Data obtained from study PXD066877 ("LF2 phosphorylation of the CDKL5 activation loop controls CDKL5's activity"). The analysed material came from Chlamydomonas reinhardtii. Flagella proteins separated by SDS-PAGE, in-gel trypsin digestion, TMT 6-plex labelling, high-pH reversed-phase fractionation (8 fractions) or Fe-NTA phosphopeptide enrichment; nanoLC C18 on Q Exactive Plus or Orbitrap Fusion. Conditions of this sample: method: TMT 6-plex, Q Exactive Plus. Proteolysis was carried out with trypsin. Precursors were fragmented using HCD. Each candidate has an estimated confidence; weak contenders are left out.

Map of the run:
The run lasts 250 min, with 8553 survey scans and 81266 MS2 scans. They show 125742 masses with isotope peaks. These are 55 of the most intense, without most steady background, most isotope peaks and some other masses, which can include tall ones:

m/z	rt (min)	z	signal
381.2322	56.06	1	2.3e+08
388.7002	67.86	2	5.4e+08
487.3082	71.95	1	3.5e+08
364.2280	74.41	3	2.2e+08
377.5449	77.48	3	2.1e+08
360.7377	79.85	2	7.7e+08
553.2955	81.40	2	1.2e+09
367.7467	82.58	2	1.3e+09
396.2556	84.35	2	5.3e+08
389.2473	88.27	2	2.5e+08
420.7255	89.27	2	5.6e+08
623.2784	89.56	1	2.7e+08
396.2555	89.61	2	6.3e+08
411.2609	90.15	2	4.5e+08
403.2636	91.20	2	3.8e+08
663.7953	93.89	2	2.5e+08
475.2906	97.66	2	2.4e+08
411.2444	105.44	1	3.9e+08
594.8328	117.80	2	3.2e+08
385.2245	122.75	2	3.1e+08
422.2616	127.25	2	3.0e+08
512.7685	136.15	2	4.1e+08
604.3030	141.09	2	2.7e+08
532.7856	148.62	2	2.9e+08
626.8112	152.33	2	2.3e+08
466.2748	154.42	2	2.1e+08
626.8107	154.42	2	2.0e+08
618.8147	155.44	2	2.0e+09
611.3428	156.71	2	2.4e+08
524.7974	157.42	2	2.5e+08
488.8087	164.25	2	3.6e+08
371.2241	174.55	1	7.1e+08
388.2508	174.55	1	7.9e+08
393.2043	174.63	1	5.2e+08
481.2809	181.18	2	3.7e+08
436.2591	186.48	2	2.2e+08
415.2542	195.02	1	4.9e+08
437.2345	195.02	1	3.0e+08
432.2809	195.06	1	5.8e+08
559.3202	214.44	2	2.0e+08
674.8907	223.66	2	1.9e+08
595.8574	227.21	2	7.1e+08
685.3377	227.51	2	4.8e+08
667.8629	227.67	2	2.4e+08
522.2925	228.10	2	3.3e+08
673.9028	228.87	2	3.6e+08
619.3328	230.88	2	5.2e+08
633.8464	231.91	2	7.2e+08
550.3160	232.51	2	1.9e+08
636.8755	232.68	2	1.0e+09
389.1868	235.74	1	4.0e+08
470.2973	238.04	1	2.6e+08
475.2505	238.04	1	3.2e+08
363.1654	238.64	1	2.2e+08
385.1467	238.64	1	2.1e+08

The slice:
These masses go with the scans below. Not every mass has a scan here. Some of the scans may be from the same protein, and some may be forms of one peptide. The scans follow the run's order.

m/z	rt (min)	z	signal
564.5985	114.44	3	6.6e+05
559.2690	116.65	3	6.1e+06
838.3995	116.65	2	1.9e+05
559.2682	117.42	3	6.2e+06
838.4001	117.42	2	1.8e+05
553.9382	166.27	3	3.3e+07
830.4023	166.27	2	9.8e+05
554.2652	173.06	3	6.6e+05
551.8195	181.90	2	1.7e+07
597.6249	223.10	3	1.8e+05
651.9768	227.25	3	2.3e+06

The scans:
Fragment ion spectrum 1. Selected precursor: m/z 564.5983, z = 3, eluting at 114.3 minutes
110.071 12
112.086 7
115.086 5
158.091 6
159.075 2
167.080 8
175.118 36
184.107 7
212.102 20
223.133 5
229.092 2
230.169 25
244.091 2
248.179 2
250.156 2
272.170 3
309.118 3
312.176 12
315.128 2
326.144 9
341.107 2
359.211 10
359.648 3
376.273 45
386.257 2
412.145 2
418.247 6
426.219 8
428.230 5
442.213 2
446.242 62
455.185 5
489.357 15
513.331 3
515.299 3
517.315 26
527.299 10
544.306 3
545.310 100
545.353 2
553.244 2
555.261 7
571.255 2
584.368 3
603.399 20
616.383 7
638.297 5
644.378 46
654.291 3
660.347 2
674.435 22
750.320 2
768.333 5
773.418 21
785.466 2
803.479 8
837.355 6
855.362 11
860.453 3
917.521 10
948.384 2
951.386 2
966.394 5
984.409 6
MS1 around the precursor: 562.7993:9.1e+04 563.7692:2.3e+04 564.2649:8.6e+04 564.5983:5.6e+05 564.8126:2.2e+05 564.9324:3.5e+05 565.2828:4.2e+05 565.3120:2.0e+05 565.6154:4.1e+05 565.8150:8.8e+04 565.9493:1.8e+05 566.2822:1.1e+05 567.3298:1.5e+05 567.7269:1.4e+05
Best candidate: (tmt)-ESVVESNM(diox)ENHR
Confidence in the match: 90%
Protein: RIB72 protein (CHLRE_02g091700v5, Q8LKK4)
Explained peaks: 110.071 imm H | 112.086 imm R-NH3 | 158.091 y1-NH3 | 175.118 y1 | 230.169 intact tag | 244.091 int EN | 312.176 y2 | 359.211 b1 | 359.648 y5^2 | 418.247 a2 | 426.219 y3 | 428.230 b2-H2O | 446.242 b2 | 517.315 a3 | 527.299 b3-H2O | 545.310 b3 | 555.261 y4 | 616.383 a4 | 644.378 b4 | 773.418 b5 | 860.453 b6

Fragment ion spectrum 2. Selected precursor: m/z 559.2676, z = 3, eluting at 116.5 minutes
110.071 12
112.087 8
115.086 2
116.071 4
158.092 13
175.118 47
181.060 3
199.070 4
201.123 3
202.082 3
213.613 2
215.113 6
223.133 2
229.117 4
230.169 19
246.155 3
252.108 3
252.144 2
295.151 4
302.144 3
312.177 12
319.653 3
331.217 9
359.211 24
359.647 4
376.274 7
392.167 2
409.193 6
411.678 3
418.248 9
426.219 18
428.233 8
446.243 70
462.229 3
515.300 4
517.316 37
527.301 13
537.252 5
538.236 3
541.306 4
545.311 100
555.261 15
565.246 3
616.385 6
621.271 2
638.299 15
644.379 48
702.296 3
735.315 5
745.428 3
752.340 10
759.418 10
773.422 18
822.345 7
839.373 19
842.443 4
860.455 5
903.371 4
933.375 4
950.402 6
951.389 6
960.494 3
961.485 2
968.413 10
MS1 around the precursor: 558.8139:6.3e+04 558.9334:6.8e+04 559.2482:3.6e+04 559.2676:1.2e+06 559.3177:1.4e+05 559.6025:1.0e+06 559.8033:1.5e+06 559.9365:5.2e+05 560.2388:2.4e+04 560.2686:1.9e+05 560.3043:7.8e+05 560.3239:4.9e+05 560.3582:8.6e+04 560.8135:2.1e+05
Compared with scan 1, this peptide measures about 15.99 Da lighter. The peaks in common include scan 1's b3, b4, b5, b6, y1, y2, y3 and y4.
Best candidate: (tmt)-ESVVESNM(ox)ENHR
Confidence in the match: 99%
Protein: RIB72 protein (CHLRE_02g091700v5, Q8LKK4)
Explained peaks: 110.071 imm H | 112.087 imm R-NH3 | 158.092 y1-NH3 | 175.118 y1 | 201.123 int VE-CO | 202.082 int SN | 213.613 y3^2 | 229.117 int VE | 230.169 intact tag | 252.108 int NH | 295.151 y2-NH3 | 312.177 y2 | 331.217 a1 | 359.211 b1 | 409.193 y3-NH3 | 418.248 a2 | 426.219 y3 | 428.233 b2-H2O | 446.243 b2 | 517.316 a3 | 527.301 b3-H2O | 537.252 y4-H2O | 538.236 y4-NH3 | 545.311 b3 | 555.261 y4 | 616.385 a4 | 638.299 y5-CH4SO | 644.379 b4 | 702.296 y5 | 745.428 a5 | 752.340 y6-CH4SO | 773.422 b5 | 839.373 y7-CH4SO | 842.443 b6-H2O | 860.455 b6 | 903.371 y7 | 968.413 y8-CH4SO

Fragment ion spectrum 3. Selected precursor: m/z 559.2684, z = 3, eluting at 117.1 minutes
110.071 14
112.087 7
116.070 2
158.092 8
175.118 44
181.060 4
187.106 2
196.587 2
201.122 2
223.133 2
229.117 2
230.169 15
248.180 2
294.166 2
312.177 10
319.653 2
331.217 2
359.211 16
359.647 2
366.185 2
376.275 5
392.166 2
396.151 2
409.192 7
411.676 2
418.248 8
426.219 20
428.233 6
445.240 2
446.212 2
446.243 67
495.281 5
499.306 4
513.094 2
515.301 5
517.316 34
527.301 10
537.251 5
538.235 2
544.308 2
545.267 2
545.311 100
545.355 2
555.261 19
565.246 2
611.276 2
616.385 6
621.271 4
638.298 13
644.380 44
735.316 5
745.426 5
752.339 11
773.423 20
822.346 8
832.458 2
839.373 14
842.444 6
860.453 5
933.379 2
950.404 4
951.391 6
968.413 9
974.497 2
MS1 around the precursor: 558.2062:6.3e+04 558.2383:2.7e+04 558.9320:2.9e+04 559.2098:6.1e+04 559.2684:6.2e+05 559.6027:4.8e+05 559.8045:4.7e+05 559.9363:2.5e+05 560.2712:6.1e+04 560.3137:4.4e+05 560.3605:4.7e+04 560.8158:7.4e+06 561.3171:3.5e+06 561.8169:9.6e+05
Same precursor as scan 2. The peaks in common include that scan's b3, b4, b5, b6, y1, y2, y3 and y4.
Best candidate: (tmt)-ESVVESNM(ox)ENHR
Confidence in the match: 99%
Protein: RIB72 protein (CHLRE_02g091700v5, Q8LKK4)
Explained peaks: 110.071 imm H | 112.087 imm R-NH3 | 158.092 y1-NH3 | 175.118 y1 | 187.106 int SV | 201.122 int VE-CO | 229.117 int VE | 230.169 intact tag | 294.166 y2-H2O | 312.177 y2 | 331.217 a1 | 359.211 b1 | 409.192 y3-NH3 | 418.248 a2 | 426.219 y3 | 428.233 b2-H2O | 446.243 b2 | 517.316 a3 | 527.301 b3-H2O | 537.251 y4-H2O | 538.235 y4-NH3 | 545.311 b3 | 555.261 y4 | 616.385 a4 | 638.298 y5-CH4SO | 644.380 b4 | 745.426 a5 | 752.339 y6-CH4SO | 773.423 b5 | 832.458 a6 | 839.373 y7-CH4SO | 842.444 b6-H2O | 860.453 b6 | 968.413 y8-CH4SO | 974.497 b7

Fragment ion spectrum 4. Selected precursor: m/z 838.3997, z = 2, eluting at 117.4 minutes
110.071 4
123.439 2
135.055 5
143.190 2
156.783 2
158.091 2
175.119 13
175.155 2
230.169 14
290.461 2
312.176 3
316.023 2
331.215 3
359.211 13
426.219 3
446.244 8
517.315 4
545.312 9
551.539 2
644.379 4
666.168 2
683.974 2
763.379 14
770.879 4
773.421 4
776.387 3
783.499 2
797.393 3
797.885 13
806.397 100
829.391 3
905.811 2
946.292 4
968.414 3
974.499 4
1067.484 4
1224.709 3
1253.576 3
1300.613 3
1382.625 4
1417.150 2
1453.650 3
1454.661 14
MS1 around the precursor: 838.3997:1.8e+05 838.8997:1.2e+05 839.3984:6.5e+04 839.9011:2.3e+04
Same neutral mass as scan 3, at another charge and at about the same time. The peaks in common include that scan's b2, b3, b4, b5, b7, y1, y2 and y3.
Best candidate: (tmt)-ESVVESNM(ox)ENHR
Confidence in the match: 99%
Protein: RIB72 protein (CHLRE_02g091700v5, Q8LKK4)
Explained peaks: 110.071 imm H | 158.091 y1-NH3 | 175.119 y1 | 230.169 intact tag | 312.176 y2 | 331.215 a1 | 359.211 b1 | 426.219 y3 | 446.244 b2 | 517.315 a3 | 545.312 b3 | 644.379 b4 | 773.421 b5 | 806.397 prec-CH4SO^2 | 829.391 prec-H2O^2 | 968.414 y8-CH4SO | 974.499 b7 | 1067.484 y9-CH4SO | 1253.576 y11-CH4SO | 1300.613 b10-CH4SO

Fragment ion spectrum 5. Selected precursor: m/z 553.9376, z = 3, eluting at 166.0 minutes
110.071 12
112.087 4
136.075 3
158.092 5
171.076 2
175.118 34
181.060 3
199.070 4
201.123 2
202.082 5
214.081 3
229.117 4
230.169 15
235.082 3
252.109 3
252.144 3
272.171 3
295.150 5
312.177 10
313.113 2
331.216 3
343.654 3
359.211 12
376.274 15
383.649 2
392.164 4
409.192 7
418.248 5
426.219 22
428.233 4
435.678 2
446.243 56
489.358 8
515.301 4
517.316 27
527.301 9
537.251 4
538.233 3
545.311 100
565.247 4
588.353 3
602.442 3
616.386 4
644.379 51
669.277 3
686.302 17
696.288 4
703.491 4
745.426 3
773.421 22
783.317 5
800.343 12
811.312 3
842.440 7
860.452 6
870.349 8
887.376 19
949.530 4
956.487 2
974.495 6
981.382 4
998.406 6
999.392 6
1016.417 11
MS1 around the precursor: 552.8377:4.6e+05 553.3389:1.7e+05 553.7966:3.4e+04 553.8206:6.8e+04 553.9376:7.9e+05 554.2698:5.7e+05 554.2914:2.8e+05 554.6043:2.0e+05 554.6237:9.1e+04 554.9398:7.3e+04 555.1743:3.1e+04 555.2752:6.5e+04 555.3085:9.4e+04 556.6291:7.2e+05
Compared with scan 2, this peptide measures about 15.99 Da lighter. Recurring here: scan 2's b2, b3, b4, b5, b6, y1, y2 and y3. Shifted by that mass: scan 2's y5 to 686.302, y7 to 887.376.
Best candidate: (tmt)-ESVVESNMENHR
Confidence in the match: 99%
Protein: RIB72 protein (CHLRE_02g091700v5, Q8LKK4)
Explained peaks: 110.071 imm H | 112.087 imm R-NH3 | 158.092 y1-NH3 | 175.118 y1 | 201.123 int VE-CO | 202.082 int SN | 229.117 int VE | 230.169 intact tag | 252.109 int NH | 295.150 y2-NH3 | 312.177 y2 | 331.216 a1 | 343.654 y5^2 | 359.211 b1 | 392.164 y6-NH3^2 | 409.192 y3-NH3 | 418.248 a2 | 426.219 y3 | 428.233 b2-H2O | 435.678 y7-NH3^2 | 446.243 b2 | 517.316 a3 | 527.301 b3-H2O | 537.251 y4-H2O | 538.233 y4-NH3 | 545.311 b3 | 616.386 a4 | 644.379 b4 | 669.277 y5-NH3 | 686.302 y5 | 745.426 a5 | 773.421 b5 | 783.317 y6-NH3 | 800.343 y6 | 842.440 b6-H2O | 860.452 b6 | 870.349 y7-NH3 | 887.376 y7 | 956.487 b7-H2O | 974.495 b7 | 998.406 y8-H2O | 999.392 y8-NH3 | 1016.417 y8

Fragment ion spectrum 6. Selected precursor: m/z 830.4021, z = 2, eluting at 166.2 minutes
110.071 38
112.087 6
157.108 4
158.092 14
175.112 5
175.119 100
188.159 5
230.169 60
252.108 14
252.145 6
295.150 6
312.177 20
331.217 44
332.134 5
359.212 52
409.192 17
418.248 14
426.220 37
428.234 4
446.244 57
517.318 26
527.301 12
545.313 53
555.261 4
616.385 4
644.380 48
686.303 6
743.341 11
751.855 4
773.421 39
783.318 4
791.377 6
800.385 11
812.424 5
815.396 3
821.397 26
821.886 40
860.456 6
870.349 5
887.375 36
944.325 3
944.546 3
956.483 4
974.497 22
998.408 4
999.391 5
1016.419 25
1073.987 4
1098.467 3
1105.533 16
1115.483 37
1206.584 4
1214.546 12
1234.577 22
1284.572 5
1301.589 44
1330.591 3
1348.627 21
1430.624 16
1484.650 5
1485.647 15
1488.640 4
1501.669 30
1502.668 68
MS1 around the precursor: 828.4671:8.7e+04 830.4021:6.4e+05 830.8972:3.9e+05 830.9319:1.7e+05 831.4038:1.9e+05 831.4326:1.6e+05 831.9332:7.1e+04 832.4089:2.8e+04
Same neutral mass as scan 5, in a different charge state and at about the same time. The peaks in common include that scan's b6, b7, y1, y2, y3, y5, y7 and y8.
Best candidate: (tmt)-ESVVESNMENHR
Confidence in the match: 99%
Protein: RIB72 protein (CHLRE_02g091700v5, Q8LKK4)
Explained peaks: 110.071 imm H | 112.087 imm R-NH3 | 157.108 y1-H2O | 158.092 y1-NH3 | 175.119 y1 | 230.169 intact tag | 252.108 int NH | 295.150 y2-NH3 | 312.177 y2 | 331.217 a1 | 359.212 b1 | 409.192 y3-NH3 | 418.248 a2 | 426.220 y3 | 428.234 b2-H2O | 446.244 b2 | 517.318 a3 | 527.301 b3-H2O | 545.313 b3 | 555.261 y4 | 616.385 a4 | 644.380 b4 | 686.303 y5 | 743.341 b11^2 | 773.421 b5 | 783.318 y6-NH3 | 821.397 prec-H2O^2 | 821.886 prec-NH3^2 | 860.456 b6 | 870.349 y7-NH3 | 887.375 y7 | 956.483 b7-H2O | 974.497 b7 | 998.408 y8-H2O | 999.391 y8-NH3 | 1016.419 y8 | 1098.467 y9-NH3 | 1105.533 b8 | 1115.483 y9 | 1206.584 a9 | 1214.546 y10 | 1234.577 b9 | 1284.572 y11-NH3 | 1301.589 y11 | 1348.627 b10

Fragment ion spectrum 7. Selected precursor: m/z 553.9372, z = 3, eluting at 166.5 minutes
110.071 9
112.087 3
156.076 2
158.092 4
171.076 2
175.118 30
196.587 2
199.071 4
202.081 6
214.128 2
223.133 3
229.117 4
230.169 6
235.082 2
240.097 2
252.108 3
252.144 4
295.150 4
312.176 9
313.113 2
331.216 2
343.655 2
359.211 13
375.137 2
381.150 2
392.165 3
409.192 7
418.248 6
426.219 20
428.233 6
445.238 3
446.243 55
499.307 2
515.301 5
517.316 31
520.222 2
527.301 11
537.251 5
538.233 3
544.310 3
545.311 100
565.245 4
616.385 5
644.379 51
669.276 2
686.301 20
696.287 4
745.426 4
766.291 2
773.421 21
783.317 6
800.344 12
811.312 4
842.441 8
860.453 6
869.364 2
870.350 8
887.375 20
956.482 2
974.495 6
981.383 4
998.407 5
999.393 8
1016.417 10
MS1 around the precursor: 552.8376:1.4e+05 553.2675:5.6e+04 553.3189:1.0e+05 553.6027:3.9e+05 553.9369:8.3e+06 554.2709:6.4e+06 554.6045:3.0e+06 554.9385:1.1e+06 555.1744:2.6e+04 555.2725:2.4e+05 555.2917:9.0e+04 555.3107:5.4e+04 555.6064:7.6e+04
Same neutral mass as scan 6, at another charge and at about the same time. Shared peaks include scan 6's b6, b7, y1, y2, y3, y5, y7 and y8.
Best candidate: (tmt)-ESVVESNMENHR
Confidence in the match: 99%
Protein: RIB72 protein (CHLRE_02g091700v5, Q8LKK4)
Explained peaks: 110.071 imm H | 112.087 imm R-NH3 | 158.092 y1-NH3 | 175.118 y1 | 202.081 int SN | 229.117 int VE | 230.169 intact tag | 252.108 int NH | 295.150 y2-NH3 | 312.176 y2 | 331.216 a1 | 343.655 y5^2 | 359.211 b1 | 381.150 int ENH | 392.165 y6-NH3^2 | 409.192 y3-NH3 | 418.248 a2 | 426.219 y3 | 428.233 b2-H2O | 446.243 b2 | 517.316 a3 | 527.301 b3-H2O | 537.251 y4-H2O | 538.233 y4-NH3 | 545.311 b3 | 616.385 a4 | 644.379 b4 | 669.276 y5-NH3 | 686.301 y5 | 745.426 a5 | 773.421 b5 | 783.317 y6-NH3 | 800.344 y6 | 842.441 b6-H2O | 860.453 b6 | 869.364 y7-H2O | 870.350 y7-NH3 | 887.375 y7 | 956.482 b7-H2O | 974.495 b7 | 998.407 y8-H2O | 999.393 y8-NH3 | 1016.417 y8

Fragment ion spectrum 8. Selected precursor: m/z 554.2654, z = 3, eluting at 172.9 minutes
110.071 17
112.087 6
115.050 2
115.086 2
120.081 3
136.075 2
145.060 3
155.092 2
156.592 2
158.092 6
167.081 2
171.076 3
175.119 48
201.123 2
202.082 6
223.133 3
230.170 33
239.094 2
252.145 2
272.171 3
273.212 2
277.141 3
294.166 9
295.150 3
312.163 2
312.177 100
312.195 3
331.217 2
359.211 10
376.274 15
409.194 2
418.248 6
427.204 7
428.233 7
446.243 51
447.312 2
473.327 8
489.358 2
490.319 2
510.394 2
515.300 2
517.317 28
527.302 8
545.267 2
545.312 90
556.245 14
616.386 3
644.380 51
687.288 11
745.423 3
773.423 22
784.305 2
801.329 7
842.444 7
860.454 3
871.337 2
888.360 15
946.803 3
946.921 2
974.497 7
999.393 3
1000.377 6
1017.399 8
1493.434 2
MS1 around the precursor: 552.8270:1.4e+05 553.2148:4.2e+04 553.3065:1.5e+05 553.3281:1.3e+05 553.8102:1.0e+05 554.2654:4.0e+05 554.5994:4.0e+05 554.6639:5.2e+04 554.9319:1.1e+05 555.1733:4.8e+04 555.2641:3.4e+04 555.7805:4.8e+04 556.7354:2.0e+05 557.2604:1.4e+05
Relative to scan 5, this peptide measures about 0.98 Da heavier. Recurring here: that scan's b2, b3, b4, b5, b6, b7, y1 and y2. Moved by the same mass: that scan's y3 to 427.204, y5 to 687.288, y6 to 801.329, y7 to 888.360, y8 to 1017.399.
Best candidate: (tmt)-ESVVESNMEN(deam)HR
Confidence in the match: 99%
Protein: RIB72 protein (CHLRE_02g091700v5, Q8LKK4)
Explained peaks: 110.071 imm H | 112.087 imm R-NH3 | 156.592 y2^2 | 158.092 y1-NH3 | 175.119 y1 | 202.082 int SN | 230.170 intact tag | 294.166 y2-H2O | 295.150 y2-NH3 | 312.177 y2 | 331.217 a1 | 359.211 b1 | 409.194 y3-H2O | 418.248 a2 | 427.204 y3 | 428.233 b2-H2O | 446.243 b2 | 517.317 a3 | 527.302 b3-H2O | 545.312 b3 | 556.245 y4 | 616.386 a4 | 644.380 b4 | 687.288 y5 | 745.423 a5 | 773.423 b5 | 784.305 y6-NH3 | 801.329 y6 | 842.444 b6-H2O | 860.454 b6 | 871.337 y7-NH3 | 888.360 y7 | 974.497 b7 | 999.393 y8-H2O | 1000.377 y8-NH3 | 1017.399 y8

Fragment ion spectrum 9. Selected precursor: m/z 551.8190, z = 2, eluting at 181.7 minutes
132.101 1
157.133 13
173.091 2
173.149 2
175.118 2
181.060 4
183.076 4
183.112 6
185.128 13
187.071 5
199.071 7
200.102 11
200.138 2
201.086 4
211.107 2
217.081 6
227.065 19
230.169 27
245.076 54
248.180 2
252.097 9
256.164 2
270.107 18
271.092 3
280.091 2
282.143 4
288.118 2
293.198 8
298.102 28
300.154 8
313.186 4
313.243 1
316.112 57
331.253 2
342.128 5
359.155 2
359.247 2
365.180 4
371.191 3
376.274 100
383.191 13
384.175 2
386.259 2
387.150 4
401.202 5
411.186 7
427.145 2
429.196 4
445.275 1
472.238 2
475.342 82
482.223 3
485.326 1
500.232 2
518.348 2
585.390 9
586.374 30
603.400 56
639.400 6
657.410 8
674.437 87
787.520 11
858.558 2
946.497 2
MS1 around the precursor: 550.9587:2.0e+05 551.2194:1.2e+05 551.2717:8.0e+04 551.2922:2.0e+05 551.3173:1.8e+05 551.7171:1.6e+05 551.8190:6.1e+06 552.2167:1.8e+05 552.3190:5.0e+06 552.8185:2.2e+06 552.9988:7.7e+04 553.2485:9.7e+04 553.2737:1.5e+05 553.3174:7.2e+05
Best candidate: EDALAQVK(tmt)
Confidence in the match: 99%
Protein: RIB72 protein (CHLRE_02g091700v5, Q8LKK4)
Explained peaks: 157.133 int AL-CO | 185.128 int AL | 187.071 int DA | 200.102 int AQ | 217.081 a2 | 227.065 b2-H2O | 230.169 intact tag | 245.076 b2 | 256.164 int ALA | 288.118 a3 | 298.102 b3-H2O | 300.154 int DAL | 313.186 int LAQ | 316.112 b3 | 359.247 y1-NH3 | 371.191 int DALA | 376.274 y1 | 401.202 a4 | 411.186 b4-H2O | 429.196 b4 | 472.238 a5 | 475.342 y2 | 482.223 b5-H2O | 500.232 b5 | 585.390 y3-H2O | 586.374 y3-NH3 | 603.400 y3 | 657.410 y4-NH3 | 674.437 y4 | 787.520 y5 | 858.558 y6

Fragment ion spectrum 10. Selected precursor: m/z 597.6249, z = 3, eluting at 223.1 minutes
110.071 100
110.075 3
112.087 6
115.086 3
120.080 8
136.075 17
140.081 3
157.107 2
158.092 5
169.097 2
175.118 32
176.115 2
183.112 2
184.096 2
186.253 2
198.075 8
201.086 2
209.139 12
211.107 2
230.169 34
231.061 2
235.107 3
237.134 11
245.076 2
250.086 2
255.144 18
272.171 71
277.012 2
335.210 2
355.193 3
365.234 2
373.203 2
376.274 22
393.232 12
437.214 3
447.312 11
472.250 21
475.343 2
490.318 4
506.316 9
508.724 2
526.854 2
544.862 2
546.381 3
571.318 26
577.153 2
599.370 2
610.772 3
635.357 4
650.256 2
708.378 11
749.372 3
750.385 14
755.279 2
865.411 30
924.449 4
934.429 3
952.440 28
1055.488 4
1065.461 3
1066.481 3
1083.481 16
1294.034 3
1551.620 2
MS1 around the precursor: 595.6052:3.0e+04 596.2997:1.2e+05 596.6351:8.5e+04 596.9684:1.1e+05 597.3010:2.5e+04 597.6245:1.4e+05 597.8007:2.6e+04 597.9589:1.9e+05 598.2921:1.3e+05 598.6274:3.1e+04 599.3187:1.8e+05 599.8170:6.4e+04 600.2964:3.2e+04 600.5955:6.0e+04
Best candidate: (tmt)-YLEDDSMHVAEPR
Confidence in the match: 99%
Protein: RIB72 protein (CHLRE_02g091700v5, Q8LKK4)
Explained peaks: 110.071 imm H | 112.087 imm R-NH3 | 136.075 imm Y | 157.107 y1-H2O | 158.092 y1-NH3 | 175.118 y1 | 201.086 int AE | 209.139 int HV-CO | 230.169 intact tag | 231.061 int DD | 237.134 int HV | 245.076 int ED | 255.144 y2-NH3 | 272.171 y2 | 365.234 a1 | 393.232 b1 | 437.214 int HVAE | 472.250 y4 | 506.316 b2 | 571.318 y5 | 610.772 b8^2 | 635.357 b3 | 708.378 y6 | 750.385 b4 | 865.411 b5 | 924.449 a6 | 934.429 b6-H2O | 952.440 b6 | 1055.488 a7 | 1083.481 b7

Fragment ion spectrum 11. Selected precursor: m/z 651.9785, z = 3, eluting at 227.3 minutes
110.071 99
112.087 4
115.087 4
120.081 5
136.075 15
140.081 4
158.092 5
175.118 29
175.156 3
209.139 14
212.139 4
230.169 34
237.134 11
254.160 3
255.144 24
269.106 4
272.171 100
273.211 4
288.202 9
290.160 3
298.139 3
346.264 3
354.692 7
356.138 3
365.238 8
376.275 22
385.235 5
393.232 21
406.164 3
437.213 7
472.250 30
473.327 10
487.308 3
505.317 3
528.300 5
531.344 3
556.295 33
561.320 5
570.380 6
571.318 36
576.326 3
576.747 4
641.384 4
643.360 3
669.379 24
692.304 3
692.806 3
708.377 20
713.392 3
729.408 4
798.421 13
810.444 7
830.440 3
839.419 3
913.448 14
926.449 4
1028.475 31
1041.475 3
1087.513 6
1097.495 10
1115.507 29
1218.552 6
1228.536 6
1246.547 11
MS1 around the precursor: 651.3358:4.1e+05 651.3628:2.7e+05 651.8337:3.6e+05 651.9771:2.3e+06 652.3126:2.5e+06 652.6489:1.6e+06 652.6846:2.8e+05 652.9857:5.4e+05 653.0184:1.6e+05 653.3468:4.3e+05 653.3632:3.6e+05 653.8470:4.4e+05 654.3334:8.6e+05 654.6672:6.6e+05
Compared with scan 10, this peptide measures about 163.06 Da heavier. Shared peaks include scan 10's b1, y1, y2, y4, y5 and y6. Shifted by that mass: that scan's b2 to 669.379 (b3 here), b3 to 798.421 (b4 here), b4 to 913.448 (b5 here), b5 to 1028.475 (b6 here), b6 to 1115.507 (b7 here).
Best candidate: (tmt)-YYLEDDSMHVAEPR
Confidence in the match: 99%
Protein: RIB72 protein (CHLRE_02g091700v5, Q8LKK4)
Explained peaks: 110.071 imm H | 112.087 imm R-NH3 | 136.075 imm Y | 158.092 y1-NH3 | 175.118 y1 | 209.139 int HV-CO | 230.169 intact tag | 237.134 int HV | 254.160 y2-H2O | 255.144 y2-NH3 | 269.106 int MH | 272.171 y2 | 298.139 int AEP | 354.692 y6^2 | 356.138 int SMH | 365.238 a1 | 393.232 b1 | 437.213 int HVAE | 472.250 y4 | 528.300 a2 | 556.295 b2 | 571.318 y5 | 641.384 a3 | 669.379 b3 | 692.304 b9^2 | 692.806 b9^2+i | 708.377 y6 | 798.421 b4 | 839.419 y7 | 913.448 b5 | 926.449 y8 | 1028.475 b6 | 1041.475 y9 | 1087.513 a7 | 1097.495 b7-H2O | 1115.507 b7 | 1218.552 a8 | 1228.536 b8-H2O | 1246.547 b8

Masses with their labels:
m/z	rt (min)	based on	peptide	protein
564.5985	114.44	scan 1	(tmt)-ESVVESNM(diox)ENHR	RIB72 protein (Q8LKK4)
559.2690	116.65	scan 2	(tmt)-ESVVESNM(ox)ENHR	RIB72 protein (Q8LKK4)
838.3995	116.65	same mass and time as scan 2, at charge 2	(tmt)-ESVVESNM(ox)ENHR	RIB72 protein (Q8LKK4)
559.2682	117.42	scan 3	(tmt)-ESVVESNM(ox)ENHR	RIB72 protein (Q8LKK4)
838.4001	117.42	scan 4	(tmt)-ESVVESNM(ox)ENHR	RIB72 protein (Q8LKK4)
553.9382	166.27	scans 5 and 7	(tmt)-ESVVESNMENHR	RIB72 protein (Q8LKK4)
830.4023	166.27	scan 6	(tmt)-ESVVESNMENHR	RIB72 protein (Q8LKK4)
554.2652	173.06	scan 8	(tmt)-ESVVESNMEN(deam)HR	RIB72 protein (Q8LKK4)
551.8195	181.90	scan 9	EDALAQVK(tmt)	RIB72 protein (Q8LKK4)
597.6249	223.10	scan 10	(tmt)-YLEDDSMHVAEPR	RIB72 protein (Q8LKK4)
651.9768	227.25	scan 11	(tmt)-YYLEDDSMHVAEPR	RIB72 protein (Q8LKK4)

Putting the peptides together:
- Scans 1, 2, 3, 4, 5, 6, 7, 8, 9, 10 and 11: 4 peptides of RIB72 protein (CHLRE_02g091700v5, Q8LKK4). These scans cover residues 42-49, 104-115 and 123-136 of its 635 residues.